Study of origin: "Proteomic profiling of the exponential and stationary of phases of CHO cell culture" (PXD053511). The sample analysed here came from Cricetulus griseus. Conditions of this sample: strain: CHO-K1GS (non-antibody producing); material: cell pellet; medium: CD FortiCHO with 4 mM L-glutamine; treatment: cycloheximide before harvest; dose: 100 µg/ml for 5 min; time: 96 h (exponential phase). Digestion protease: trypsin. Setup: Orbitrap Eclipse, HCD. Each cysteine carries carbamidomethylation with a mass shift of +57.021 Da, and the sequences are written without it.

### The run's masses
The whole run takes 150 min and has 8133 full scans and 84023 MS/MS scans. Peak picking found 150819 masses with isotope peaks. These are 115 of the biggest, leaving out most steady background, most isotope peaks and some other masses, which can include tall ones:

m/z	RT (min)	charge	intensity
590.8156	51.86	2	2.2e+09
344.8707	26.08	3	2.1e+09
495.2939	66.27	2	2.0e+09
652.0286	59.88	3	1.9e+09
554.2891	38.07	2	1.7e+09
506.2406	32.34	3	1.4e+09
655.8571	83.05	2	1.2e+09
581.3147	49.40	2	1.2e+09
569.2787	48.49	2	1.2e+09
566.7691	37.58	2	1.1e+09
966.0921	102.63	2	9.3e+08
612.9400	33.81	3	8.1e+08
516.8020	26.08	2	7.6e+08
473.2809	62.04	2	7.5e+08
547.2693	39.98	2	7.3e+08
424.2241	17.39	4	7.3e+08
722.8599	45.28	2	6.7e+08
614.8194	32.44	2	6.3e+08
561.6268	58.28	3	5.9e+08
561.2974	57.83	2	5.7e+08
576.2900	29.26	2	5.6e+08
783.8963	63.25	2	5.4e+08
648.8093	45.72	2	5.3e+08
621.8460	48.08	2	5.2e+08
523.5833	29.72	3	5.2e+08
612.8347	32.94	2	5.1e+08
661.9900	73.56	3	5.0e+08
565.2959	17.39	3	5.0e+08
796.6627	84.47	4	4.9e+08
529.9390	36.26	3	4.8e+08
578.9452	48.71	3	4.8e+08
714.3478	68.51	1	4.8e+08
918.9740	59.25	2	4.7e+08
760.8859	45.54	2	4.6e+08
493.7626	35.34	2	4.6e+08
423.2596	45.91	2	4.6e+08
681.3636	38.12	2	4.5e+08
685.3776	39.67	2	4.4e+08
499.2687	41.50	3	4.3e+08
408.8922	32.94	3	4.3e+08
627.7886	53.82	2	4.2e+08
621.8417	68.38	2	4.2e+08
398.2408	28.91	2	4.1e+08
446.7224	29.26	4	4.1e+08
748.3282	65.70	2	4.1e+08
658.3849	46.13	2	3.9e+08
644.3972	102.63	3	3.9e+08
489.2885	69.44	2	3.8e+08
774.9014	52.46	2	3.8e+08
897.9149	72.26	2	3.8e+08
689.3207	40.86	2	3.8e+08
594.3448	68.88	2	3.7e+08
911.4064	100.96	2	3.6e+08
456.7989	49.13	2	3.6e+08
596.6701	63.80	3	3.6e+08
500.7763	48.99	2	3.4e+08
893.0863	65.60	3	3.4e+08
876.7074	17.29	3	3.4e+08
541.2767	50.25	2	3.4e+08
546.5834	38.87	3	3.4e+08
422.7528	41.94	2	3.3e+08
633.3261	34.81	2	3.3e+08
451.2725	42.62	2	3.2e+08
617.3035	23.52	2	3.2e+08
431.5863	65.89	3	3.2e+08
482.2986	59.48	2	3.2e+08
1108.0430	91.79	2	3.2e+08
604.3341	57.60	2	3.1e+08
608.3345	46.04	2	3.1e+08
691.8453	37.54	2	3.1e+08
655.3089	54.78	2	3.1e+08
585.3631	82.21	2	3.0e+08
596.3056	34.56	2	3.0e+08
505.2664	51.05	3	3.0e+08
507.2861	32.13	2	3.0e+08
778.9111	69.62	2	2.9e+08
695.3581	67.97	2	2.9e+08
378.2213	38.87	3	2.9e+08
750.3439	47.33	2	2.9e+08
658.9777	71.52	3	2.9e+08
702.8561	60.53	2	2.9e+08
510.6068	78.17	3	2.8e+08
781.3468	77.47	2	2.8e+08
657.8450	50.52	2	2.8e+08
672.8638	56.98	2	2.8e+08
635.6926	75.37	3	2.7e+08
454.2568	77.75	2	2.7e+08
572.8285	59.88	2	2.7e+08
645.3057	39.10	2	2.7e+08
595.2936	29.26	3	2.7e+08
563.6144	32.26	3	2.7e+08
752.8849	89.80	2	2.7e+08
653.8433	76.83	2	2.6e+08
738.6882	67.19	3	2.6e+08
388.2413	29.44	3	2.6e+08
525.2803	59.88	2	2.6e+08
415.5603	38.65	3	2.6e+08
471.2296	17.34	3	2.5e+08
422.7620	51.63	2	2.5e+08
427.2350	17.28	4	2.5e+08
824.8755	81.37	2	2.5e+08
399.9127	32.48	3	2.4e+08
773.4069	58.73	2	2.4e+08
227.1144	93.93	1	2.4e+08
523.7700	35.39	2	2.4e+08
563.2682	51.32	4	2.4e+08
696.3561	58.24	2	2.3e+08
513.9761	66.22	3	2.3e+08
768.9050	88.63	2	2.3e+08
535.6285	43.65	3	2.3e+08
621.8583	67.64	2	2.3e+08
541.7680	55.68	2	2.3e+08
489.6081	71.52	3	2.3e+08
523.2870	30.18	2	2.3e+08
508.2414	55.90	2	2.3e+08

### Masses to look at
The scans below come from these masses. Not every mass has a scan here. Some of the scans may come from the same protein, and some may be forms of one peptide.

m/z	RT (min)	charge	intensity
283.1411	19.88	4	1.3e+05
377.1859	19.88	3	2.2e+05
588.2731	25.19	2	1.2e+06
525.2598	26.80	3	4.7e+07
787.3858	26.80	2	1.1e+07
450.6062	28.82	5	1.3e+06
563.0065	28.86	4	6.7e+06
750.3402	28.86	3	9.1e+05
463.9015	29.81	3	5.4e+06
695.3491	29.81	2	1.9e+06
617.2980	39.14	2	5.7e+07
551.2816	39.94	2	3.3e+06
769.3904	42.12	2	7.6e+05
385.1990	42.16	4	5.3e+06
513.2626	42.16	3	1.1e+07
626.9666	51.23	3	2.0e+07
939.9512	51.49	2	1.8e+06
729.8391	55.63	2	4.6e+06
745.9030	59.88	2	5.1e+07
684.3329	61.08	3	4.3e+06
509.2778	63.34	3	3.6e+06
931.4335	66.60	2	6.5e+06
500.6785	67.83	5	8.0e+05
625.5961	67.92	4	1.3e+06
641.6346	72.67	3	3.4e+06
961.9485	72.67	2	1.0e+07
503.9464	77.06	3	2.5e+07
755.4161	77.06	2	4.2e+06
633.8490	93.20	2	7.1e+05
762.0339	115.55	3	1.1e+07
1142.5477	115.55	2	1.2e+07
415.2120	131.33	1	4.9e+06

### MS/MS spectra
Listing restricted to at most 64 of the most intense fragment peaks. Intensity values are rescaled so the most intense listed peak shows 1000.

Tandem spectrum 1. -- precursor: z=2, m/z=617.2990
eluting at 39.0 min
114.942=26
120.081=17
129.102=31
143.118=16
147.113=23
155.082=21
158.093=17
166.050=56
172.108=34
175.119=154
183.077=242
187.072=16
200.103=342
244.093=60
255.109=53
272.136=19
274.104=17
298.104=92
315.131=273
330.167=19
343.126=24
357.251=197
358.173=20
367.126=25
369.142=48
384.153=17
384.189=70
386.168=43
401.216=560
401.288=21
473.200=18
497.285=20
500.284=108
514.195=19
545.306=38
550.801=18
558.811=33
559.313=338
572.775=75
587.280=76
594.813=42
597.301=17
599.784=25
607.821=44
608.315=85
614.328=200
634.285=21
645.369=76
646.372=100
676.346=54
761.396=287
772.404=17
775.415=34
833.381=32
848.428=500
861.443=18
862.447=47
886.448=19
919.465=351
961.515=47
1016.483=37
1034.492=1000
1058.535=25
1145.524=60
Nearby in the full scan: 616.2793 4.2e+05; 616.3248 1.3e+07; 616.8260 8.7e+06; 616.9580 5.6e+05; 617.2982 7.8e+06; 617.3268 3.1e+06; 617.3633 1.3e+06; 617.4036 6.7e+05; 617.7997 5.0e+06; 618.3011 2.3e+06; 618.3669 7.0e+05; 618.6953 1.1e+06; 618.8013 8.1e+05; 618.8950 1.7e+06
Peak identities: 120.081 imm(F), 158.093 y1-NH3, 172.108 a2, 175.119 y1, 183.077 b2-NH3, 187.072 DA internal, 200.103 b2, 244.093 QD internal, 274.104 DAS internal, 298.104 b3-NH3, 315.131 b3, 358.173 a4, 369.142 b4-NH3, 384.189 y3-NH3, 386.168 b4, 401.216 y3, 473.200 b5, 500.284 y4, 572.775 y10-H2O²⁺, 597.301 y5-NH3, 614.328 y5, 761.396 y6, 833.381 b8, 848.428 y7, 919.465 y8, 1016.483 y9-H2O, 1034.492 y9, 1145.524 y10-NH3
ID: AQDASFNVPER (prob. 99%)

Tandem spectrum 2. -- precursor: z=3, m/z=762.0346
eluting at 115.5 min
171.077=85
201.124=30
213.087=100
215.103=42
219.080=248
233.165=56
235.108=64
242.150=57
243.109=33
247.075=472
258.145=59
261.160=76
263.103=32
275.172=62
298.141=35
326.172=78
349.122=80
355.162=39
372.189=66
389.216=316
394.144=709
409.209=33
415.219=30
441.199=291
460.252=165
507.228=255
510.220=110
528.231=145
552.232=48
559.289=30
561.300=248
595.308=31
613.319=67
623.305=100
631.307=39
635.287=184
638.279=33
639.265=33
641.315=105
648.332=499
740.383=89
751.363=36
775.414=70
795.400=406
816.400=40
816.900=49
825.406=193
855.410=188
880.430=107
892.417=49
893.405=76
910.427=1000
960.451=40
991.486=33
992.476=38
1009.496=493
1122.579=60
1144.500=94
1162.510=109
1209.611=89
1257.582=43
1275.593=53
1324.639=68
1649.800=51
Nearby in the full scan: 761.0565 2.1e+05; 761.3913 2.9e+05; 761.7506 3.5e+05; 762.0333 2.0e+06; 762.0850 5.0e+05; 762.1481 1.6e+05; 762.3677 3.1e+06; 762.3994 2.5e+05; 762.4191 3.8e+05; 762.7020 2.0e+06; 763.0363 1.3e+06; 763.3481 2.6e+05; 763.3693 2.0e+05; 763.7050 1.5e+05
Peak identities: 201.124 SL internal, 213.087 PD internal, 215.103 VD internal, 219.080 a2, 233.165 FL-CO internal, 235.108 FS internal, 242.150 LQ internal, 243.109 NQ internal, 247.075 b2, 258.145 y2-NH3, 261.160 FL internal, 263.103 DF internal, 275.172 y2, 326.172 PDL internal, 372.189 y3-NH3, 389.216 y3, 394.144 b3, 415.219 DSLV internal, 441.199 PDLD internal, 460.252 y4, 507.228 b4, 528.231 PDLDS internal, 561.300 y5, 631.307 y6-NH3, 635.287 b5, 641.315 PDLDSL internal, 648.332 y6, 795.400 y7, 816.400 y15-H2O²⁺, 816.900 y15-NH3²⁺, 825.406 y15²⁺, 880.430 y16-H2O²⁺, 892.417 y8-H2O, 893.405 y8-NH3, 910.427 y8, 960.451 b8, 991.486 y9-H2O, 992.476 y9-NH3, 1009.496 y9, 1122.579 y10, 1144.500 b10-H2O, 1162.510 b10, 1209.611 y11, 1257.582 b11-H2O, 1275.593 b11, 1324.639 y12, 1649.800 y15
ID: DMFLQPDLDSLVDFSTANQK (prob. 99%)

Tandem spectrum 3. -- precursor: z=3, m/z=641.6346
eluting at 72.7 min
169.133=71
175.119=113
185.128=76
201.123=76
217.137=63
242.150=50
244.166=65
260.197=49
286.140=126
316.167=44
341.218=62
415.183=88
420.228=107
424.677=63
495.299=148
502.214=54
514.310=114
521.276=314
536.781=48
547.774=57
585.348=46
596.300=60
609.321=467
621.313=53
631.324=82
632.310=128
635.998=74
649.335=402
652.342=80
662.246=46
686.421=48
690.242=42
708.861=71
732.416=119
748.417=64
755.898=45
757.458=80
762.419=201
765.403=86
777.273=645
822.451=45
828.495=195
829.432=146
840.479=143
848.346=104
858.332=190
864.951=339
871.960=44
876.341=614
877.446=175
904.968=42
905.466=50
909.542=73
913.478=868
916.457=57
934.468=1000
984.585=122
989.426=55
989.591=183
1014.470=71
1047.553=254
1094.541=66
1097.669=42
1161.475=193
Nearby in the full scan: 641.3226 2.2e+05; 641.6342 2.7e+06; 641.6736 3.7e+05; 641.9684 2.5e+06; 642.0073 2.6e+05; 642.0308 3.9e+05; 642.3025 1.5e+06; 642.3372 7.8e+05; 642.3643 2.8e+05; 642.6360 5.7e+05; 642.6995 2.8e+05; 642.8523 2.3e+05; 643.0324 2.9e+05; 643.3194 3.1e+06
Peak identities: 242.150 IQ internal, 260.197 y2, 286.140 b3, 316.167 y5-H2O²⁺, 415.183 b4, 420.228 y3, 502.214 b5, 521.276 y4, 631.324 y11²⁺, 632.310 y5-NH3, 649.335 y5, 662.246 b6, 690.242 PTESCD internal, 762.419 y6, 777.273 b7, 848.346 a8, 858.332 b8-H2O, 876.341 b8, 877.446 y7, 916.457 y8-H2O, 934.468 y8, 989.426 b9, 1047.553 y9, 1161.475 b11
ID: SPTESCDVLGDIQTCIK (prob. 99%)

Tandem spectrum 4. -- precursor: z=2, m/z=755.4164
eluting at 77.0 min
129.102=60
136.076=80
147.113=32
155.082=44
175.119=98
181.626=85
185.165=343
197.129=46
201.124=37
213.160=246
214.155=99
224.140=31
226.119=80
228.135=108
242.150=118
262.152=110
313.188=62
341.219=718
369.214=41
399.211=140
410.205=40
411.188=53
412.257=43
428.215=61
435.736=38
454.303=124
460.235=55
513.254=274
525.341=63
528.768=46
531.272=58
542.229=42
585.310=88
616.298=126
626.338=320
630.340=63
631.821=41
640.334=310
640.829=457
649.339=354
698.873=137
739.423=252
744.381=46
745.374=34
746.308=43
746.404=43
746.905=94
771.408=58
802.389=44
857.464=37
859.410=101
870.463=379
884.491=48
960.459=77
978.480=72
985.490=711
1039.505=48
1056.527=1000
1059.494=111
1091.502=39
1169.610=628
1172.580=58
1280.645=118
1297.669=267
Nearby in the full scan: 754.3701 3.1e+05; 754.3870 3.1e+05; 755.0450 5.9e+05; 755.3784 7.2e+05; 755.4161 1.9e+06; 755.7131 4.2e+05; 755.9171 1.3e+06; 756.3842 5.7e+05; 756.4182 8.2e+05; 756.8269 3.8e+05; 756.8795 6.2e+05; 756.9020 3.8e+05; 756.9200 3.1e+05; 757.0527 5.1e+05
Peak identities: 175.119 y1, 185.165 a2, 213.160 b2, 214.155 QL-CO internal, 228.135 VQ internal, 242.150 QL internal, 262.152 y2, 313.188 QLA internal, 341.219 b3, 399.211 y3, 412.257 VQLA internal, 428.215 QLAD internal, 435.736 y7²⁺, 454.303 b4, 513.254 y4, 525.341 b5, 528.768 y9²⁺, 585.310 y10²⁺, 626.338 y5, 640.334 y11-H2O²⁺, 640.829 y11-NH3²⁺, 649.339 y11²⁺, 698.873 y12²⁺, 739.423 y6, 746.404 prec-H2O²⁺, 746.905 prec-NH3²⁺, 771.408 b7, 870.463 y7, 884.491 b8, 985.490 y8, 1039.505 y9-NH3, 1056.527 y9, 1169.610 y10, 1280.645 y11-NH3, 1297.669 y11
ID: LVQLADMLLNHSR (prob. 99%)

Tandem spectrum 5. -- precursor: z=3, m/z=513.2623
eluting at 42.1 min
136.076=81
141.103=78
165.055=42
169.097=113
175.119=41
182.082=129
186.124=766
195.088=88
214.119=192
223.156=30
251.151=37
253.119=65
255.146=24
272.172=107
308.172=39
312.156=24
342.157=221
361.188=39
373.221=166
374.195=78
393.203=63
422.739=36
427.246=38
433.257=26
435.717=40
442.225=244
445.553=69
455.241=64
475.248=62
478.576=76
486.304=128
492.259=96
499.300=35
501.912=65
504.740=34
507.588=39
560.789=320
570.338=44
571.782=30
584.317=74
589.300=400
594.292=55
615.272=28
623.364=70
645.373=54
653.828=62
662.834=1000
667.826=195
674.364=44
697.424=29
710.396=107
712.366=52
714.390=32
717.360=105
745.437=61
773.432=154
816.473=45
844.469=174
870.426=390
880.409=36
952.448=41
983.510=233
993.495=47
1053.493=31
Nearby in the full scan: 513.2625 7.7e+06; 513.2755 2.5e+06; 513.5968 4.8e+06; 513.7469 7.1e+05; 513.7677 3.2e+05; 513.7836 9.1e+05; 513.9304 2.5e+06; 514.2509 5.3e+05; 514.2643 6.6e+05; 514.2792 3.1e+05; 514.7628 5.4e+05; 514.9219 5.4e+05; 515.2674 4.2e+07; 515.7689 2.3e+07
Peak identities: 175.119 y1, 186.124 a2, 195.088 GH internal, 214.119 b2, 223.156 HI-CO internal, 251.151 HI internal, 255.146 y2-NH3, 272.172 y2, 308.172 GHI internal, 342.157 FGH internal, 361.188 b3, 373.221 y3, 393.203 y10³⁺, 435.717 y7²⁺, 442.225 y11³⁺, 455.241 FGHI internal, 475.248 y12³⁺, 486.304 y4, 492.259 y8²⁺, 507.588 prec-NH3³⁺, 560.789 y9²⁺, 589.300 y10²⁺, 623.364 y5, 653.828 y11-H2O²⁺, 662.834 y11²⁺, 710.396 y6, 712.366 y12²⁺, 870.426 y7, 983.510 y8
ID: NVFGHICSHLTPR (prob. 99%)

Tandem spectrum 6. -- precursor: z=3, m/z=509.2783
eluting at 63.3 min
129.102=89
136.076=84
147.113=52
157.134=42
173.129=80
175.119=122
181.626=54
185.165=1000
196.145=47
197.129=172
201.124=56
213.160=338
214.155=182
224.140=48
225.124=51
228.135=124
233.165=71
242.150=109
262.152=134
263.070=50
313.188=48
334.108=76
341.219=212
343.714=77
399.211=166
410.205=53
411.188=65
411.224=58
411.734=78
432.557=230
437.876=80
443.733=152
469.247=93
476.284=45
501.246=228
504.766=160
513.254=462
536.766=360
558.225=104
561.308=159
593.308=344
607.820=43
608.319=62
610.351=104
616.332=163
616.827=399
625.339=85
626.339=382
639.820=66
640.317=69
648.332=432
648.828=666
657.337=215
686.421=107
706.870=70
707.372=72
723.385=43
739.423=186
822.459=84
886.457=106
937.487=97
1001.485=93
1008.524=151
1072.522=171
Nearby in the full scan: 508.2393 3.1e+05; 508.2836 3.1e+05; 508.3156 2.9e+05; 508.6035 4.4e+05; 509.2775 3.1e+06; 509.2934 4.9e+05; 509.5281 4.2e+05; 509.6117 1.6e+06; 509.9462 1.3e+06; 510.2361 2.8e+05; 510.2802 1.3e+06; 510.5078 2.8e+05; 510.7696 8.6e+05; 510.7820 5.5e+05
Against scan 4, the neutral mass is about 15.99 Da heavier. The peaks in common include that scan's b2, b3, y1, y2, y3, y4, y5 and y6. Shifted by that mass, divided by the ion's charge: that scan's y7 to 886.457, y7²⁺ to 443.733, y8 to 1001.485, y9 to 1072.522, y9²⁺ to 536.766.
Peak identities: 175.119 y1, 185.165 a2, 213.160 b2, 214.155 QL-CO internal, 228.135 VQ internal, 242.150 QL internal, 262.152 y2, 263.070 DM(ox) internal, 313.188 QLA internal, 334.108 ADM(ox) internal, 341.219 b3, 399.211 y3, 411.734 y7-CH4SO²⁺, 443.733 y7²⁺, 469.247 y8-CH4SO²⁺, 501.246 y8²⁺, 504.766 y9-CH4SO²⁺, 513.254 y4, 536.766 y9²⁺, 561.308 y10-CH4SO²⁺, 593.308 y10²⁺, 625.339 y11-CH4SO²⁺, 626.339 y5, 648.332 y11-H2O²⁺, 648.828 y11-NH3²⁺, 657.337 y11²⁺, 706.870 y12²⁺, 707.372 y12²⁺ iso1, 739.423 y6, 822.459 y7-CH4SO, 886.457 y7, 937.487 y8-CH4SO, 1001.485 y8, 1008.524 y9-CH4SO, 1072.522 y9
ID: LVQLADM(ox)LLNHSR (prob. 99%)

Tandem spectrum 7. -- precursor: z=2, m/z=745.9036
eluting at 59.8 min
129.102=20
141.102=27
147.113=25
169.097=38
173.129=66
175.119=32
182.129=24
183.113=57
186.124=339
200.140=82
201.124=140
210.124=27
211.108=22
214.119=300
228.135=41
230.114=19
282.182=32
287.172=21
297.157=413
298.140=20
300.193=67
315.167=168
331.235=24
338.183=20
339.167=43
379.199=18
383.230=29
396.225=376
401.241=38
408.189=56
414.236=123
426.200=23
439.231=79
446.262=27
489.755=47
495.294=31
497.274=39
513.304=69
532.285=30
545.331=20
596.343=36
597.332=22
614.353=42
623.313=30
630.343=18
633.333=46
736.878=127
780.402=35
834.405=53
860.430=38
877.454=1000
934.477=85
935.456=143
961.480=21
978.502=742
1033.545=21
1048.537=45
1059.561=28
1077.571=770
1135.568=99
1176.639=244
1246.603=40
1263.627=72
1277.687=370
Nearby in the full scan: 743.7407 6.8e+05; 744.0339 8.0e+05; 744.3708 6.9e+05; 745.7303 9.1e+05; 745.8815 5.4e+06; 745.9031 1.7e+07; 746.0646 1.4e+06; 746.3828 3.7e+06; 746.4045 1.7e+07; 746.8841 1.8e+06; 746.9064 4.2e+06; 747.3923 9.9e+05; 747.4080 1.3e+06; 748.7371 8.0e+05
Peak identities: 173.129 VT-CO internal, 175.119 y1, 183.113 VT-H2O internal, 186.124 a2, 201.124 VT internal, 214.119 b2, 230.114 TQ internal, 282.182 VTV-H2O internal, 287.172 a3, 297.157 b3-H2O, 298.140 b3-NH3, 300.193 VTV internal, 315.167 b3, 396.225 b4-H2O, 401.241 TVVT internal, 414.236 b4, 439.231 y7²⁺, 489.755 y8²⁺, 495.294 b5-H2O, 513.304 b5, 532.285 y4, 596.343 b6-H2O, 614.353 b6, 630.343 y11-H2O²⁺, 633.333 y5, 780.402 y6, 860.430 y7-NH3, 877.454 y7, 961.480 y8-NH3, 978.502 y8, 1059.561 y9-H2O, 1077.571 y9, 1176.639 y10, 1277.687 y11
ID: NVTVVTPFTTQQR (prob. 99%)
Probably mixed in: QVQSLTCEVDALK, 2+, precursor 745.88. Ions: 147.113 y1, 228.135 b2, 331.235 y3, 446.262 y4, 545.331 y5, 834.405 y7, 935.456 y8, 1048.537 y9, 1135.568 y10, 1263.627 y11

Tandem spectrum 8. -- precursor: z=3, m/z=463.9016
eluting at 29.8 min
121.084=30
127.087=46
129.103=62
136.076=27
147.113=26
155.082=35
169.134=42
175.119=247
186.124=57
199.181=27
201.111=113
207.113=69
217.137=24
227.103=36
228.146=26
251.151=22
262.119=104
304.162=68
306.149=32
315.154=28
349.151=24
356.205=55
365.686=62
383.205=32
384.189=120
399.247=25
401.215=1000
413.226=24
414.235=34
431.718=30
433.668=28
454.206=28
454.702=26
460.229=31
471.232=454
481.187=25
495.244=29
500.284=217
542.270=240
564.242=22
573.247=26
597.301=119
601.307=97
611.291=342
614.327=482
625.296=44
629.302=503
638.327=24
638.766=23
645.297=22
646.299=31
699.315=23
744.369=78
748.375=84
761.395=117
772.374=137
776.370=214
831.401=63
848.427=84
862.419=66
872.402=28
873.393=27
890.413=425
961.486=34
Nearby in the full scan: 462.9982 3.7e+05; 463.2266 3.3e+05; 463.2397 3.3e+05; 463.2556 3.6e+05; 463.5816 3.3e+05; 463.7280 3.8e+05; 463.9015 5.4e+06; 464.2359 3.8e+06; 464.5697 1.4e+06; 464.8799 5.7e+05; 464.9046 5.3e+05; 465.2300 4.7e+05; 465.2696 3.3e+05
Compared with scan 1, the neutral mass is about 156.10 Da heavier. The peaks in common include scan 1's y1, y3, y4, y5, y6 and y7. Moved by the same mass: that scan's b2 to 356.205 (b3 here), b3 to 471.232 (b4 here), b4 to 542.270 (b5 here), b5 to 629.302 (b6 here).
Peak identities: 175.119 y1, 201.111 y3²⁺, 227.103 PE internal, 228.146 b2, 262.119 FN internal, 304.162 y2, 306.149 b6-H2O²⁺, 315.154 b6²⁺, 349.151 SFN internal, 356.205 b3, 383.205 y3-H2O, 384.189 y3-NH3, 401.215 y3, 454.206 b4-NH3, 471.232 b4, 495.244 b9²⁺, 500.284 y4, 542.270 b5, 597.301 y5-NH3, 601.307 a6, 611.291 b6-H2O, 614.327 y5, 629.302 b6, 744.369 y6-NH3, 748.375 a7, 761.395 y6, 776.370 b7, 831.401 y7-NH3, 848.427 y7, 862.419 a8, 872.402 b8-H2O, 873.393 b8-NH3, 890.413 b8
ID: RAQDASFNVPER (prob. 99%)

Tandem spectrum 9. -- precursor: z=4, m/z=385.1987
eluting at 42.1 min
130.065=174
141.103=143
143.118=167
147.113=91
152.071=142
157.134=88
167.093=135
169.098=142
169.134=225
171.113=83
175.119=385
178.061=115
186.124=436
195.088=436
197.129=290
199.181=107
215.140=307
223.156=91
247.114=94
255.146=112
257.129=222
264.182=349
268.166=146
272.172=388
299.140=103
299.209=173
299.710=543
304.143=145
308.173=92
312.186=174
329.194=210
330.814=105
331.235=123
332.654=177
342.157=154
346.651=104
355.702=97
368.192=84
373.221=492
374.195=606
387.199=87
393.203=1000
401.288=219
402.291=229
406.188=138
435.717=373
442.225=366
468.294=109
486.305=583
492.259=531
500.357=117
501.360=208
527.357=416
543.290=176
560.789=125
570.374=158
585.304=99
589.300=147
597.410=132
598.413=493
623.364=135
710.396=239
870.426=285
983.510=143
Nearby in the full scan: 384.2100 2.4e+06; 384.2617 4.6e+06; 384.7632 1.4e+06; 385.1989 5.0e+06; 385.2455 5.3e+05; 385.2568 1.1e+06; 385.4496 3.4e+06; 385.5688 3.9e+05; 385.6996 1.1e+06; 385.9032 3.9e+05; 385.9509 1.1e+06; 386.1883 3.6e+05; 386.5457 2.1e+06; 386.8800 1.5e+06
The same neutral mass as scan 5, in a different charge state and at about the same time. Shared peaks include that scan's y7, y7²⁺, y8, y8²⁺, y9²⁺, y10²⁺, y10³⁺ and y11³⁺.
Peak identities: 167.093 GH-CO internal, 175.119 y1, 186.124 a2, 195.088 GH internal, 197.129 LT-H2O internal, 215.140 LT internal, 255.146 y2-NH3, 272.172 y2, 308.173 GHI internal, 312.186 y5²⁺, 342.157 FGH internal, 355.702 y6²⁺, 373.221 y3, 374.195 y9³⁺, 393.203 y10³⁺, 435.717 y7²⁺, 442.225 y11³⁺, 468.294 y4-H2O, 486.305 y4, 492.259 y8²⁺, 560.789 y9²⁺, 589.300 y10²⁺, 623.364 y5, 710.396 y6, 870.426 y7, 983.510 y8
ID: NVFGHICSHLTPR (prob. 99%)
Probably mixed in: VAPVLIR, 2+, precursor 384.26. Ions: 171.113 b2, 268.166 b3, 401.288 y3, 500.357 y4, 597.410 y5

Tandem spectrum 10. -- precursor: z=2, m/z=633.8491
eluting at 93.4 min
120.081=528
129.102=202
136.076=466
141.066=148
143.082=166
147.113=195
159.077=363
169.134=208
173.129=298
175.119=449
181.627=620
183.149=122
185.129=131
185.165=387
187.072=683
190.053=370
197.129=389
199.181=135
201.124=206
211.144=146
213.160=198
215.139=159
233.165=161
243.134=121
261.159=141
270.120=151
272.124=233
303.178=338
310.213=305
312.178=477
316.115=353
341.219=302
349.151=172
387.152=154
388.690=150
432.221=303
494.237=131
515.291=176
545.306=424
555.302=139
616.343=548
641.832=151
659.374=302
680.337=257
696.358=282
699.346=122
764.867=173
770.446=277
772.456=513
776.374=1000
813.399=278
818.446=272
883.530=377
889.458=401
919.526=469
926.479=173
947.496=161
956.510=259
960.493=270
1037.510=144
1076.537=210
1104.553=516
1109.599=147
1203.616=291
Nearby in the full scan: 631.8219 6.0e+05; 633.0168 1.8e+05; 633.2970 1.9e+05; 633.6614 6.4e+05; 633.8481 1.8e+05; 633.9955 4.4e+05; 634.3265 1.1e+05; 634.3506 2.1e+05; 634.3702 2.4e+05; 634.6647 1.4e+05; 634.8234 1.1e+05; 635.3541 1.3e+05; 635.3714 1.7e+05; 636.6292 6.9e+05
Compared with scan 4, the neutral mass is about 243.13 Da lighter. Recurring here: that scan's b2 and b3. Shifted by that mass: scan 4's y4 to 270.120 (y2 here), y9 to 813.399 (y7 here), y10 to 926.479 (y8 here).
Peak identities: 185.165 a2, 213.160 b2, 270.120 y2, 341.219 b3, 813.399 y7, 926.479 y8, 1037.510 y9-NH3
ID: LVQLADMLLNH (prob. 60%); alternatively another sequence or form (prob. 40%)

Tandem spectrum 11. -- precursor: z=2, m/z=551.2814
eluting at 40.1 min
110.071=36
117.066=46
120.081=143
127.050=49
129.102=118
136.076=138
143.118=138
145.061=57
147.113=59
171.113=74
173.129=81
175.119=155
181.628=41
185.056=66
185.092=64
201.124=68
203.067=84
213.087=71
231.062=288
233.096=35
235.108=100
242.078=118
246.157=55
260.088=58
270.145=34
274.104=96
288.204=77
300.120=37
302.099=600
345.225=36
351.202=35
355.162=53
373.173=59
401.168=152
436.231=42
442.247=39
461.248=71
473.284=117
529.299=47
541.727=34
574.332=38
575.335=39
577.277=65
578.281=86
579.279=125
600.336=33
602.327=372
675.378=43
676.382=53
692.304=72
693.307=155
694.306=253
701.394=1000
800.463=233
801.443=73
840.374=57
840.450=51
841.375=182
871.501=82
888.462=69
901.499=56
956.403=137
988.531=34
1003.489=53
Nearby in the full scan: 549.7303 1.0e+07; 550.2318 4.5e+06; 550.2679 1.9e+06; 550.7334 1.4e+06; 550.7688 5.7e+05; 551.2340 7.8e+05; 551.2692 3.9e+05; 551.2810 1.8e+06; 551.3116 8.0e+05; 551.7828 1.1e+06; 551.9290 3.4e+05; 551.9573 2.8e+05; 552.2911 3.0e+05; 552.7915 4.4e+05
Peak identities: 143.118 AV-CO internal, 171.113 AV internal, 175.119 y1, 203.067 a2, 231.062 b2, 246.157 y2, 274.104 a3, 302.099 b3, 345.225 y3, 351.202 y6²⁺, 373.173 a4, 401.168 b4, 473.284 y4, 602.327 y5, 701.394 y6, 800.463 y7, 871.501 y8
ID: DDAVVEQVAR (prob. 99%)

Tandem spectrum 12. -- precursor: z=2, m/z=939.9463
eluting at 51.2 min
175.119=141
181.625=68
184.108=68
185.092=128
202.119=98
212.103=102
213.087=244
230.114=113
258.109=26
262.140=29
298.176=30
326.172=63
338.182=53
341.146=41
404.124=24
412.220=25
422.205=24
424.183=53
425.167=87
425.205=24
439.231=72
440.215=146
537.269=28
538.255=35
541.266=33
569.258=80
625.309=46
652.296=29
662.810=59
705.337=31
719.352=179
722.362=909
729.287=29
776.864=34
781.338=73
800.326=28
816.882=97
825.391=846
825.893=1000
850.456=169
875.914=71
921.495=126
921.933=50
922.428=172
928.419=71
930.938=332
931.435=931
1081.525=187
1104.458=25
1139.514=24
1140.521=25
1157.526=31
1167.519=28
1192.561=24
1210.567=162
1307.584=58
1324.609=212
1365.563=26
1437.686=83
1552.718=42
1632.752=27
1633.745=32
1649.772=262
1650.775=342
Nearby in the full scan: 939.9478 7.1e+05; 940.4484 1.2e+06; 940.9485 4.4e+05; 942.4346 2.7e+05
Peak identities: 175.119 y1, 202.119 a2, 212.103 b2-H2O, 213.087 b2-NH3, 230.114 b2, 326.172 PDL internal, 338.182 y2, 404.124 NEC internal, 422.205 y3-NH3, 424.183 b4-H2O, 425.167 b4-NH3, 439.231 y3, 440.215 PDLN internal, 537.269 b5-H2O, 538.255 b5-NH3, 541.266 y8²⁺, 569.258 PDLNE internal, 625.309 y4, 652.296 b6-NH3, 662.810 y10²⁺, 705.337 y5-NH3, 719.352 y11²⁺, 722.362 y5, 729.287 PDLNEC internal, 776.864 y12²⁺, 781.338 b7-NH3, 816.882 y13-NH3²⁺, 825.391 y13²⁺, 825.893 y13²⁺ iso1, 850.456 y6, 875.914 y14²⁺, 921.495 y7, 930.938 prec-H2O²⁺, 931.435 prec-NH3²⁺, 1081.525 y8, 1139.514 b10-H2O, 1140.521 b10-H2O iso1, 1157.526 b10, 1192.561 y9-H2O, 1210.567 y9, 1307.584 y10-NH3, 1324.609 y10, 1437.686 y11, 1552.718 y12, 1632.752 y13-NH3, 1633.745 y13-NH3 iso1, 1649.772 y13, 1650.775 y13 iso1
ID: QTPDLNECAKPWTYR (prob. 99%)

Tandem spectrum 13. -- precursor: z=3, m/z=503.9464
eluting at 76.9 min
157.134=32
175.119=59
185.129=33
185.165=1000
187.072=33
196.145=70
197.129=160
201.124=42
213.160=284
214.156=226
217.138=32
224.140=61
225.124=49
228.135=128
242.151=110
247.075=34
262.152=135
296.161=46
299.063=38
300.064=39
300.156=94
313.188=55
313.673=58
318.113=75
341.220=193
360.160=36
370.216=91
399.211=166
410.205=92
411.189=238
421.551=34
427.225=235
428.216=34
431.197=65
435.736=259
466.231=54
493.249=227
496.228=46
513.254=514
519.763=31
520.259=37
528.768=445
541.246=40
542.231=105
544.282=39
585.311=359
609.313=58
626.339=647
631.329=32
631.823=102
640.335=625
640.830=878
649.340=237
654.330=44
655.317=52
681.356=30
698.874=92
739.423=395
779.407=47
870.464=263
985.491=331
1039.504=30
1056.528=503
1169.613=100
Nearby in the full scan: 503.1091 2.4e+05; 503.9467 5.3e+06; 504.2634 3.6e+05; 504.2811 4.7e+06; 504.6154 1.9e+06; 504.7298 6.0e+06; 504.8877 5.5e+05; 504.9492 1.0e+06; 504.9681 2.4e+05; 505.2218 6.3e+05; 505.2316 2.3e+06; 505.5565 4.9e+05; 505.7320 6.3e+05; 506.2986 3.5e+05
The same neutral mass as scan 4, at another charge and at about the same time. The peaks in common include scan 4's y7²⁺, y8, y9, y9²⁺, y10, y10²⁺, y11²⁺ and y12²⁺.
Peak identities: 157.134 LA-CO internal, 175.119 y1, 185.129 LA internal, 185.165 a2, 187.072 AD internal, 213.160 b2, 214.156 QL-CO internal, 228.135 VQ internal, 242.151 QL internal, 247.075 DM internal, 262.152 y2, 300.156 LAD internal, 313.188 QLA internal, 313.673 y5²⁺, 318.113 ADM internal, 341.220 b3, 360.160 DML internal, 370.216 y6²⁺, 399.211 y3, 427.225 y7-NH3²⁺, 428.216 QLAD internal, 431.197 LADM internal, 435.736 y7²⁺, 493.249 y8²⁺, 496.228 y4-NH3, 513.254 y4, 519.763 y9-H2O²⁺, 520.259 y9-NH3²⁺, 528.768 y9²⁺, 585.311 y10²⁺, 609.313 y5-NH3, 626.339 y5, 640.335 y11-H2O²⁺, 640.830 y11-NH3²⁺, 649.340 y11²⁺, 698.874 y12²⁺, 739.423 y6, 870.464 y7, 985.491 y8, 1039.504 y9-NH3, 1056.528 y9, 1169.613 y10
ID: LVQLADMLLNHSR (prob. 99%)

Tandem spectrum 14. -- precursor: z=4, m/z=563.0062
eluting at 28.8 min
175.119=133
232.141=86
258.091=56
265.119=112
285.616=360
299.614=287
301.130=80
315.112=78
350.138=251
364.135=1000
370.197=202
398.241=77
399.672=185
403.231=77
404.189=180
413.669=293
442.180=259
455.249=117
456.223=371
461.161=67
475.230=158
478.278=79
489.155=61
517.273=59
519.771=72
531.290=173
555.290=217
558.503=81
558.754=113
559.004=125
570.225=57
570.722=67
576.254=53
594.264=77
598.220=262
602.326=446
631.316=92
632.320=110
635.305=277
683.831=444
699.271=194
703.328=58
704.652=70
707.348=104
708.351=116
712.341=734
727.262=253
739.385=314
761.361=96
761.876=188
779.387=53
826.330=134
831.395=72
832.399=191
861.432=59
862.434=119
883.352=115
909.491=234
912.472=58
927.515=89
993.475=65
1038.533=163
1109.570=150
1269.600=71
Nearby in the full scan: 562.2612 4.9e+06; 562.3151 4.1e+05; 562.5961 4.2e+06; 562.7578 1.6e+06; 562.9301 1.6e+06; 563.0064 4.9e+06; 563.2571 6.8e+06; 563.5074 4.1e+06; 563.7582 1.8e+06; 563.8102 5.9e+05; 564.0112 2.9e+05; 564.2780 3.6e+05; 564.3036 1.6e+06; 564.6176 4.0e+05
Peak identities: 175.119 y1, 258.091 PC internal, 299.614 b4²⁺, 301.130 b2, 315.112 GPC internal, 364.135 b5²⁺, 370.197 y6²⁺, 403.231 y3, 413.669 b6²⁺, 442.180 b7²⁺, 455.249 y8²⁺, 456.223 y12³⁺, 461.161 b3, 475.230 y13³⁺, 519.771 y9²⁺, 531.290 y4, 555.290 y10²⁺, 558.503 prec-H2O⁴⁺, 558.754 prec-NH3⁴⁺, 559.004 prec-NH3⁴⁺ iso1, 570.225 a4, 570.722 b9²⁺, 598.220 b4, 602.326 y5, 635.305 y11²⁺, 683.831 y12²⁺, 699.271 b12²⁺, 704.652 y18³⁺, 712.341 y13²⁺, 727.262 b5, 739.385 y6, 761.876 y14²⁺, 826.330 b6, 883.352 b7, 909.491 y8, 1038.533 y9, 1109.570 y10, 1269.600 y11
ID: HYCHEVGPCAEGLHAQVER (prob. 99%)
Probably mixed in: EYAENIGDGR, 2+, precursor 562.26. Ions: 232.141 y2, 404.189 y4, 517.273 y5, 631.316 y6, 831.395 y8

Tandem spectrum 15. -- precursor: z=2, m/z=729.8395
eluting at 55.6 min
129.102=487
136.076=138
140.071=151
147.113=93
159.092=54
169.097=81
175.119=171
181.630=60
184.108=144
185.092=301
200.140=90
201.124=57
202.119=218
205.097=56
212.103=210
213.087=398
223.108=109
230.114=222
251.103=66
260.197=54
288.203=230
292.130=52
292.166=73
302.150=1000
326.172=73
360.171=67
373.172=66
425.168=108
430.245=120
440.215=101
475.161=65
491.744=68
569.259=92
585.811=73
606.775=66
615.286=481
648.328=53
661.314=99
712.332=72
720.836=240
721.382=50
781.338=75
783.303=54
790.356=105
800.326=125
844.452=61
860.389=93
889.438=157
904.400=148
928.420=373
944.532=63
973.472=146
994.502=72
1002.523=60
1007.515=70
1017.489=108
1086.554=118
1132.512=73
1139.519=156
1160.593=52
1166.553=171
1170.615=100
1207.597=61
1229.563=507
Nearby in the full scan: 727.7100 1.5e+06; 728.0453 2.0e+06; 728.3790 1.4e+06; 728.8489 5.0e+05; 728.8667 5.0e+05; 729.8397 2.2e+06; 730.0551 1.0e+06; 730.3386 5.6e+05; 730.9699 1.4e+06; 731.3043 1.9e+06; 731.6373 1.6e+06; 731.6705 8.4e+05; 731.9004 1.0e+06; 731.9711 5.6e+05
Relative to scan 12, this peptide measures about 420.21 Da lighter. The peaks in common include that scan's b2. Moved by the same mass: scan 12's y4 to 205.097 (y1 here), y5 to 302.150 (y2 here), y6 to 430.245 (y3 here), y8 to 661.314 (y5 here), y9 to 790.356 (y6 here).
Peak identities: 159.092 imm(W), 200.140 AK internal, 202.119 a2, 205.097 y1, 212.103 b2-H2O, 213.087 b2-NH3, 230.114 b2, 302.150 y2, 326.172 PDL internal, 360.171 CAK internal, 425.168 b4-NH3, 430.245 y3, 440.215 PDLN internal, 475.161 NECA internal, 569.259 PDLNE internal, 606.775 y10-NH3²⁺, 615.286 y10²⁺, 661.314 y5, 720.836 prec-H2O²⁺, 781.338 b7-NH3, 790.356 y6, 904.400 y7, 1017.489 y8, 1132.512 y9, 1139.519 b10-H2O, 1229.563 y10
ID: QTPDLNECAKPW (prob. 99%)

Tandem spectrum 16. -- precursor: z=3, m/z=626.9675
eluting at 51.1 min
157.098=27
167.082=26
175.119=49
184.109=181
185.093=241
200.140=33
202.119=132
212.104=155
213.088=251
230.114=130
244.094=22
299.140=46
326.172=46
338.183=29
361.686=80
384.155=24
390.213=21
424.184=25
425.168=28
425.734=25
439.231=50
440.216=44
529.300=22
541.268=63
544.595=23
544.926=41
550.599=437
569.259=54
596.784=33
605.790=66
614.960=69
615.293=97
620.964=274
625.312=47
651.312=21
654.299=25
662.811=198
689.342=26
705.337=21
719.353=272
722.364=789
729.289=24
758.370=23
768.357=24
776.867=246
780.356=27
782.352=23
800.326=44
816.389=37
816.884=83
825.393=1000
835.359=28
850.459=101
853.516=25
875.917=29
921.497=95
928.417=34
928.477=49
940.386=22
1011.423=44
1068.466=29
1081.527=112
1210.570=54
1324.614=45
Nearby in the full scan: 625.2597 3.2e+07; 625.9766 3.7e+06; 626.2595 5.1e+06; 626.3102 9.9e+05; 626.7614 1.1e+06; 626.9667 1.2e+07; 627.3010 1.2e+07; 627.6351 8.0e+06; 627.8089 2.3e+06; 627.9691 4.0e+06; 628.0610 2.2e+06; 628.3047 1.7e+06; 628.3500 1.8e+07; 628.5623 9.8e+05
The same neutral mass as scan 12, in a different charge state and at about the same time. The peaks in common include scan 12's y8²⁺, y9, y10, y10²⁺, y11²⁺, y12²⁺, y13²⁺ and y14²⁺.
Peak identities: 175.119 y1, 200.140 AK internal, 202.119 a2, 212.104 b2-H2O, 213.088 b2-NH3, 230.114 b2, 244.094 NE internal, 326.172 PDL internal, 338.183 y2, 361.686 y5²⁺, 424.184 b4-H2O, 425.168 b4-NH3, 425.734 y6²⁺, 439.231 y3, 440.216 PDLN internal, 541.268 y8²⁺, 550.599 y13³⁺, 569.259 PDLNE internal, 596.784 y9-H2O²⁺, 605.790 y9²⁺, 620.964 prec-H2O³⁺, 625.312 y4, 651.312 b6-H2O, 654.299 y10-NH3²⁺, 662.811 y10²⁺, 705.337 y5-NH3, 719.353 y11²⁺, 722.364 y5, 729.289 PDLNEC internal, 768.357 y12-NH3²⁺, 776.867 y12²⁺, 780.356 b7-H2O, 816.389 y13-H2O²⁺, 816.884 y13-NH3²⁺, 825.393 y13²⁺, 850.459 y6, 875.917 y14²⁺, 921.497 y7, 940.386 b8-H2O, 1011.423 b9-H2O, 1081.527 y8, 1210.570 y9, 1324.614 y10
ID: QTPDLNECAKPWTYR (prob. 99%)
Probably mixed in: YYGINDPVADK, 2+, precursor 627.81. Ions: 384.155 b3, 529.300 y5, 758.370 y7, 928.477 y9

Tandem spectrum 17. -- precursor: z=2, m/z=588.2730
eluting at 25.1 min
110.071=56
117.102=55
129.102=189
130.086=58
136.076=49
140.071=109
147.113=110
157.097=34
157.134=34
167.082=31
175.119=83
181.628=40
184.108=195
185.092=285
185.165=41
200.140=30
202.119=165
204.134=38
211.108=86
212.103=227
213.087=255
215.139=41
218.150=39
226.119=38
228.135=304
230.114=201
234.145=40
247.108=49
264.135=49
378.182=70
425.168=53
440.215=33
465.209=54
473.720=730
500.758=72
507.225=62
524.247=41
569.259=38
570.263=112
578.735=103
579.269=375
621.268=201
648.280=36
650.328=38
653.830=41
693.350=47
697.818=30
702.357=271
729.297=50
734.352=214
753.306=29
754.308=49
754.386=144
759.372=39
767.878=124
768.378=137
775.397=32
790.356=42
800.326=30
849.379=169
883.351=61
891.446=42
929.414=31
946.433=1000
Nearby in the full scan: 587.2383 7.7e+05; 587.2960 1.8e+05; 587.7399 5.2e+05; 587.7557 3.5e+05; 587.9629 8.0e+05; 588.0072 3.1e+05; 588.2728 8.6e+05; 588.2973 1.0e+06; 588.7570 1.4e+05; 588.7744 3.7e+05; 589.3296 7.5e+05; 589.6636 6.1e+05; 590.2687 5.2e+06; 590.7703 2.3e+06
Against scan 15, the neutral mass is about 283.13 Da lighter. Recurring here: scan 15's b2. Moved by the same mass: that scan's y3 to 147.113 (y1 here), y5 to 378.182 (y3 here), y6 to 507.225 (y4 here), y7 to 621.268 (y5 here), y8 to 734.352 (y6 here).
Peak identities: 129.102 y1-H2O, 130.086 y1-NH3, 147.113 y1, 200.140 y2-H2O, 202.119 a2, 212.103 b2-H2O, 213.087 b2-NH3, 218.150 y2, 228.135 LN internal, 230.114 b2, 378.182 y3, 425.168 b4-NH3, 440.215 PDLN internal, 465.209 y8-NH3²⁺, 473.720 y8²⁺, 507.225 y4, 524.247 y9²⁺, 569.259 PDLNE internal, 579.269 prec-H2O²⁺, 621.268 y5, 734.352 y6, 849.379 y7, 929.414 y8-NH3, 946.433 y8
ID: QTPDLNECAK (prob. 99%)

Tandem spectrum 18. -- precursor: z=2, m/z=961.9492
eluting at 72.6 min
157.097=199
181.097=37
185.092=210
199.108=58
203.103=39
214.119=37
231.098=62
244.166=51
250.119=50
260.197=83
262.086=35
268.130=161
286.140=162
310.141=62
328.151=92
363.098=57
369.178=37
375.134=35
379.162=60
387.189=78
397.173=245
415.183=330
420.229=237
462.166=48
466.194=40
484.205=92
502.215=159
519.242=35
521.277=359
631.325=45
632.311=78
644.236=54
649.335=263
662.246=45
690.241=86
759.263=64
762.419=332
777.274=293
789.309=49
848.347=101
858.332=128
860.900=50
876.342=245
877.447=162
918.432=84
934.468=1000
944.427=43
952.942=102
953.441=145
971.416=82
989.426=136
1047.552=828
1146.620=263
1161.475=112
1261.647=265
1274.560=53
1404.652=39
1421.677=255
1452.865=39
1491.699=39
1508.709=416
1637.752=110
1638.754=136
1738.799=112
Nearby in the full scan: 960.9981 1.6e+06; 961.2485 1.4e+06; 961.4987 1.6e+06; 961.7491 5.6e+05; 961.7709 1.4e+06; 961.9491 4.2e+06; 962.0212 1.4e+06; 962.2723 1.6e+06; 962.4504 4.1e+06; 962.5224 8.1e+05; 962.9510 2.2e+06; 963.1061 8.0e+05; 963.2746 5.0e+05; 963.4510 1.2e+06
The same neutral mass as scan 3, at another charge and at about the same time. Shared peaks include that scan's y3, y4, y5, y6, y7, y8, y9 and y11²⁺.
Peak identities: 157.097 a2, 181.097 PT-H2O internal, 185.092 b2, 199.108 PT internal, 203.103 TE-CO internal, 231.098 TE internal, 260.197 y2, 262.086 TC internal, 268.130 b3-H2O, 286.140 b3, 310.141 PTE-H2O internal, 328.151 PTE internal, 363.098 SCD internal, 375.134 CDV internal, 387.189 a4, 397.173 b4-H2O, 415.183 b4, 420.229 y3, 462.166 SCDV internal, 484.205 b5-H2O, 502.215 b5, 521.277 y4, 631.325 y11²⁺, 632.311 y5-NH3, 644.236 b6-H2O, 649.335 y5, 662.246 b6, 690.241 PTESCD internal, 759.263 b7-H2O, 762.419 y6, 777.274 b7, 848.347 a8, 858.332 b8-H2O, 860.900 y15-H2O²⁺, 876.342 b8, 877.447 y7, 918.432 y16²⁺, 934.468 y8, 952.942 prec-H2O²⁺, 953.441 prec-NH3²⁺, 971.416 b9-H2O, 989.426 b9, 1047.552 y9, 1146.620 y10, 1161.475 b11, 1261.647 y11, 1274.560 b12, 1404.652 y12-NH3, 1421.677 y12, 1508.709 y13, 1637.752 y14, 1638.754 y14 iso1, 1738.799 y15
ID: SPTESCDVLGDIQTCIK (prob. 99%)

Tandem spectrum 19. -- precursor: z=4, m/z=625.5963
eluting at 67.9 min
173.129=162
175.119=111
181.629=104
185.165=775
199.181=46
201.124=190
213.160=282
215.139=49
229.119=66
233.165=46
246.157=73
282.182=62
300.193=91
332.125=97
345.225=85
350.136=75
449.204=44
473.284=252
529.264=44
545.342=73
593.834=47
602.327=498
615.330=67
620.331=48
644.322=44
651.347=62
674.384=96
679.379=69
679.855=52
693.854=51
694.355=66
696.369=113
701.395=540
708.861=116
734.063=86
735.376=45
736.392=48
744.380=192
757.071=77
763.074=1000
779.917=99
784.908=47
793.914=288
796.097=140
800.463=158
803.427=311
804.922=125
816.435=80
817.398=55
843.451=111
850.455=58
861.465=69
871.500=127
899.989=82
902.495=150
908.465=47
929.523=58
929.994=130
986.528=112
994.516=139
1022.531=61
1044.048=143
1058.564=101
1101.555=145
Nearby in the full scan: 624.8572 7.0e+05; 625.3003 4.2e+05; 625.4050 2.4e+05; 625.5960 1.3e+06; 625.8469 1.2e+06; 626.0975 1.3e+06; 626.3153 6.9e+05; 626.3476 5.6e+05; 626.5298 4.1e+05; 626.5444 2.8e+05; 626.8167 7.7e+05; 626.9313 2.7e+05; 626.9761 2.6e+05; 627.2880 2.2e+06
Against scan 11, this peptide measures about 1397.81 Da heavier. The peaks in common include scan 11's y1, y2, y3, y4, y5, y6, y7 and y8.
Peak identities: 173.129 SL-CO internal, 175.119 y1, 185.165 a2, 201.124 SL internal, 213.160 b2, 229.119 VE internal, 246.157 y2, 282.182 b3-H2O, 300.193 b3, 345.225 y3, 473.284 y4, 602.327 y5, 615.330 y11²⁺, 620.331 y16³⁺, 679.855 y12²⁺, 696.369 y18³⁺, 701.395 y6, 734.063 y19³⁺, 736.392 y13²⁺, 763.074 y20³⁺, 796.097 y21³⁺, 800.463 y7, 804.922 y14²⁺, 850.455 b15²⁺, 861.465 y15²⁺, 871.500 y8, 899.989 b16²⁺, 929.994 y16²⁺, 986.528 y9, 994.516 y17²⁺, 1044.048 y18²⁺, 1101.555 y10
ID: LVSLVEHLHLEKDDAVVEQVAR (prob. 99%)

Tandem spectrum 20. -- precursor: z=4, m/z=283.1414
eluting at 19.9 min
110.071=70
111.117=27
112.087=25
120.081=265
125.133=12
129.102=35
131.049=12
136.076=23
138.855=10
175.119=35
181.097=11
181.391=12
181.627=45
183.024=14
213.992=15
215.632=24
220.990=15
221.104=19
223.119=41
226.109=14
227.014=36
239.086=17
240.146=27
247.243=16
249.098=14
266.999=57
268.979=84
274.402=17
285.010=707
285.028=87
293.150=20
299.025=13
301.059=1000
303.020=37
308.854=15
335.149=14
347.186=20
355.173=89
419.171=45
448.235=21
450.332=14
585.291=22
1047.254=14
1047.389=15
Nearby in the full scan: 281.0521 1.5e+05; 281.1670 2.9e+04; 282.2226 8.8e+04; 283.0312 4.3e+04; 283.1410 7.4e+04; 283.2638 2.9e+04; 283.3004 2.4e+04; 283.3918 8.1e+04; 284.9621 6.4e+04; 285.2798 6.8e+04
Peak identities: 110.071 imm(H), 112.087 imm(R-NH3), 120.081 imm(F), 175.119 y1, 293.150 y4²⁺, 335.149 y2, 448.235 y3, 585.291 y4
ID: IFM(ox)HHLCR (prob. 90%)

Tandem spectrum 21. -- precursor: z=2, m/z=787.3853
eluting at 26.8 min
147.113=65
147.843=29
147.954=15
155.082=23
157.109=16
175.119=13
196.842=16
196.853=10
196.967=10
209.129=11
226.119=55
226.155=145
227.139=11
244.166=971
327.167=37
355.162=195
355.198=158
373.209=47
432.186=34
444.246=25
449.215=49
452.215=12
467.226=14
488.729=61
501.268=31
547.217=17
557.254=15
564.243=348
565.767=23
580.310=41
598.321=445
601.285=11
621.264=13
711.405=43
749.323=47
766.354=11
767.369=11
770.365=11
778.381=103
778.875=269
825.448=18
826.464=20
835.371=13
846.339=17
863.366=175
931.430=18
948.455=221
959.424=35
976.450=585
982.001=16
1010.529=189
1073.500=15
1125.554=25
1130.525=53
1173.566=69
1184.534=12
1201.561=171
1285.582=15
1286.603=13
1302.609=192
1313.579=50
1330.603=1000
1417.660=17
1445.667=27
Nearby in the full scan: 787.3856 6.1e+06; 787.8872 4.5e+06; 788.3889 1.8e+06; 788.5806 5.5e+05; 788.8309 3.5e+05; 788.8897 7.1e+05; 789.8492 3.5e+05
Peak identities: 147.113 y1, 155.082 PG internal, 226.119 PGA internal, 226.155 y2-H2O, 227.139 y2-NH3, 244.166 y2, 355.162 PGAE internal, 355.198 y3-H2O, 373.209 y3, 432.186 b7²⁺, 444.246 y4, 449.215 b3, 452.215 PGAEP internal, 488.729 b8²⁺, 501.268 y5, 547.217 b4-NH3, 557.254 b10-NH3²⁺, 564.243 b4, 565.767 b10²⁺, 580.310 y6-H2O, 598.321 y6, 601.285 b11²⁺, 621.264 b5, 711.405 y7, 749.323 b6, 778.381 prec-H2O²⁺, 778.875 prec-NH3²⁺, 825.448 y8, 835.371 a7, 846.339 b7-NH3, 863.366 b7, 948.455 a8, 959.424 b8-NH3, 976.450 b8, 1010.529 y10, 1073.500 b9, 1125.554 y11, 1130.525 b10, 1173.566 a11, 1184.534 b11-NH3, 1201.561 b11, 1302.609 a12, 1313.579 b12-NH3, 1330.603 b12, 1417.660 y13
ID: RYEDGQNLPGAEPK (prob. 99%)

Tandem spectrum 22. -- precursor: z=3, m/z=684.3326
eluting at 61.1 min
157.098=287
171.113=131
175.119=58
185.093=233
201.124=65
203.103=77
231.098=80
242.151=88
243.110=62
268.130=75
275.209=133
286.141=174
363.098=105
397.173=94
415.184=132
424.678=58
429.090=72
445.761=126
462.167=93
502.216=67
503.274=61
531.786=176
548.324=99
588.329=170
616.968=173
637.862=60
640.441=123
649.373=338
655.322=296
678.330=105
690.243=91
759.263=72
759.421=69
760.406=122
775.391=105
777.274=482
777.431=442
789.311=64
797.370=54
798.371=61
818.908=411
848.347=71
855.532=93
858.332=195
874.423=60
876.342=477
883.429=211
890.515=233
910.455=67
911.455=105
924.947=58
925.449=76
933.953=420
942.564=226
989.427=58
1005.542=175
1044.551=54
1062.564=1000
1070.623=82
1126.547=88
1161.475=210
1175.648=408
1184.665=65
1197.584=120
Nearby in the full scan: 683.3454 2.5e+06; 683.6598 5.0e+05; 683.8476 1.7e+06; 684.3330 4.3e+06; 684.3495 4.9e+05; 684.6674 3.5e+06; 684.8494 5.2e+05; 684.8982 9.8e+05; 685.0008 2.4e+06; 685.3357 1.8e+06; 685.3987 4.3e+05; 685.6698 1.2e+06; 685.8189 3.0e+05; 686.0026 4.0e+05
Relative to scan 18, the neutral mass is about 128.09 Da heavier. Shared peaks include scan 18's b2, b3, b4, b5, b7, b8, b9 and b11. Shifted by that mass: scan 18's y3 to 548.324 (y4 here), y4 to 649.373 (y5 here), y5 to 777.431 (y6 here), y6 to 890.515 (y7 here), y7 to 1005.542 (y8 here).
Peak identities: 157.098 a2, 171.113 LG internal, 185.093 b2, 203.103 TE-CO internal, 231.098 TE internal, 242.151 IQ internal, 268.130 b3-H2O, 275.209 y2, 286.141 b3, 363.098 SCD internal, 397.173 b4-H2O, 415.184 b4, 445.761 y7²⁺, 462.167 SCDV internal, 502.216 b5, 503.274 y8²⁺, 531.786 y9²⁺, 548.324 y4, 588.329 y10²⁺, 637.862 y11²⁺, 649.373 y5, 655.322 y17³⁺, 678.330 prec-H2O³⁺, 690.243 PTESCD internal, 759.263 b7-H2O, 759.421 y6-H2O, 760.406 y6-NH3, 775.391 y13²⁺, 777.274 b7, 777.431 y6, 818.908 y14²⁺, 848.347 a8, 858.332 b8-H2O, 874.423 y15-H2O²⁺, 876.342 b8, 883.429 y15²⁺, 890.515 y7, 924.947 y16-H2O²⁺, 925.449 y16-H2O²⁺ iso1, 933.953 y16²⁺, 989.427 b9, 1005.542 y8, 1044.551 y9-H2O, 1062.564 y9, 1161.475 b11, 1175.648 y10
ID: SPTESCDVLGDIQTCIKK (prob. 98%)

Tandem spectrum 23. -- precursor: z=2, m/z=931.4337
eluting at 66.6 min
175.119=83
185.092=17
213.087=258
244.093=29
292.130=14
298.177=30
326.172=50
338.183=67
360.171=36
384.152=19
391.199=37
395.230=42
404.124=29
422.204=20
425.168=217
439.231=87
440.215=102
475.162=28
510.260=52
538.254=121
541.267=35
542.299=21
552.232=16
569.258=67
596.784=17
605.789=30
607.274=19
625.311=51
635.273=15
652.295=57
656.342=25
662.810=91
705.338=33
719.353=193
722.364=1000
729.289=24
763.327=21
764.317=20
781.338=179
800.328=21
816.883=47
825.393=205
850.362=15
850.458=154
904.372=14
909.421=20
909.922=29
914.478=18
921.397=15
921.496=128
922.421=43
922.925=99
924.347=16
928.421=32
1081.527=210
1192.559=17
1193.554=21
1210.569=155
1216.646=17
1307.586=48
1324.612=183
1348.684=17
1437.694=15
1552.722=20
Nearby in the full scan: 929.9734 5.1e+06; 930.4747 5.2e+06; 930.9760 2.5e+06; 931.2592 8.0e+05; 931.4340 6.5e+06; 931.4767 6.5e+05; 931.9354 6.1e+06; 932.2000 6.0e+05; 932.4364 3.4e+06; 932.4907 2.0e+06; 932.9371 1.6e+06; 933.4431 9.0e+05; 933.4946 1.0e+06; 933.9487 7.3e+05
Relative to scan 12, the neutral mass is about 17.03 Da lighter. Recurring here: scan 12's y8²⁺, y9, y10, y10²⁺, y11, y11²⁺, y12 and y13²⁺. Moved by the same mass: that scan's b2 to 213.087.
Peak identities: 175.119 y1, 185.092 a2, 213.087 b2, 244.093 NE internal, 292.130 b3-H2O, 326.172 PDL internal, 338.183 y2, 360.171 CAK internal, 404.124 NEC internal, 422.204 y3-NH3, 425.168 b4, 439.231 y3, 440.215 PDLN internal, 475.162 NECA internal, 510.260 a5, 538.254 b5, 541.267 y8²⁺, 569.258 PDLNE internal, 596.784 y9-H2O²⁺, 605.789 y9²⁺, 625.311 y4, 635.273 b6-NH3, 652.295 b6, 662.810 y10²⁺, 705.338 y5-NH3, 719.353 y11²⁺, 722.364 y5, 729.289 PDLNEC internal, 763.327 b7-H2O, 764.317 b7-NH3, 781.338 b7, 816.883 y13-NH3²⁺, 825.393 y13²⁺, 850.458 y6, 921.496 y7, 922.421 prec-H2O²⁺, 922.925 prec-NH3²⁺, 924.347 b8-NH3, 1081.527 y8, 1192.559 y9-H2O, 1193.554 y9-NH3, 1210.569 y9, 1307.586 y10-NH3, 1324.612 y10, 1437.694 y11, 1552.722 y12
ID: (pyro)-QTPDLNECAKPWTYR (prob. 99%)

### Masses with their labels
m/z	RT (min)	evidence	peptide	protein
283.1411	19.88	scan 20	IFM(ox)HHLCR	Mybbp1a
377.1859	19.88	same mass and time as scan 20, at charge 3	IFM(ox)HHLCR	Mybbp1a
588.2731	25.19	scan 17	QTPDLNECAK	Mybbp1a
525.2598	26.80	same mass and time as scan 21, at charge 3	RYEDGQNLPGAEPK	Mybbp1a
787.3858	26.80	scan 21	RYEDGQNLPGAEPK	Mybbp1a
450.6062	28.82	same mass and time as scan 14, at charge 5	HYCHEVGPCAEGLHAQVER	Mybbp1a
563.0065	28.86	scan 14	HYCHEVGPCAEGLHAQVER	Mybbp1a
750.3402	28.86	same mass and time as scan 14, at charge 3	HYCHEVGPCAEGLHAQVER	Mybbp1a
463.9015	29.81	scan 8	RAQDASFNVPER	Mybbp1a
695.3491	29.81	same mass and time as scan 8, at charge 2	RAQDASFNVPER	Mybbp1a
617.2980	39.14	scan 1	AQDASFNVPER	Mybbp1a
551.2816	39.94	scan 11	DDAVVEQVAR	Mybbp1a
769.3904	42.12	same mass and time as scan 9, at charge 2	NVFGHICSHLTPR	Mybbp1a
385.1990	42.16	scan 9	NVFGHICSHLTPR	Mybbp1a
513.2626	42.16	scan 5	NVFGHICSHLTPR	Mybbp1a
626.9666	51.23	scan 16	QTPDLNECAKPWTYR	Mybbp1a
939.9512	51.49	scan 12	QTPDLNECAKPWTYR	Mybbp1a
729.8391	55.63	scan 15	QTPDLNECAKPW	Mybbp1a
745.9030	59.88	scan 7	NVTVVTPFTTQQR	Mybbp1a
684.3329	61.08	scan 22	SPTESCDVLGDIQTCIKK	Mybbp1a
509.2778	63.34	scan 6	LVQLADM(ox)LLNHSR	Mybbp1a
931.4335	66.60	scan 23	(pyro)-QTPDLNECAKPWTYR	Mybbp1a
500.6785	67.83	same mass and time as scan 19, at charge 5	LVSLVEHLHLEKDDAVVEQVAR	Mybbp1a
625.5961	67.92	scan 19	LVSLVEHLHLEKDDAVVEQVAR	Mybbp1a
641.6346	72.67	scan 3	SPTESCDVLGDIQTCIK	Mybbp1a
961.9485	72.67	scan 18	SPTESCDVLGDIQTCIK	Mybbp1a
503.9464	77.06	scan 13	LVQLADMLLNHSR	Mybbp1a
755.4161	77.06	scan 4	LVQLADMLLNHSR	Mybbp1a
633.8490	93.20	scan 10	LVQLADMLLNH (uncertain)	Mybbp1a, if the peptide is right
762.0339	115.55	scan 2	DMFLQPDLDSLVDFSTANQK	Mybbp1a
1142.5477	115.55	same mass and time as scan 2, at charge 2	DMFLQPDLDSLVDFSTANQK	Mybbp1a
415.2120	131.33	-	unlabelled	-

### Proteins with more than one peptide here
- Scans 1, 2, 3, 4, 5, 6, 7, 8, 9, 11, 12, 13, 14, 15, 16, 17, 18, 19, 20, 21, 22 and 23: 16 peptides of Myb-binding protein 1A isoform X3 (Mybbp1a, A0A9J7GDD4). These scans cover residues 411-442, 455-476, 529-569, 608-625, 671-683, 879-886, 889-907 and 942-955 of its 1347 residues. Scan 10 may belong here too.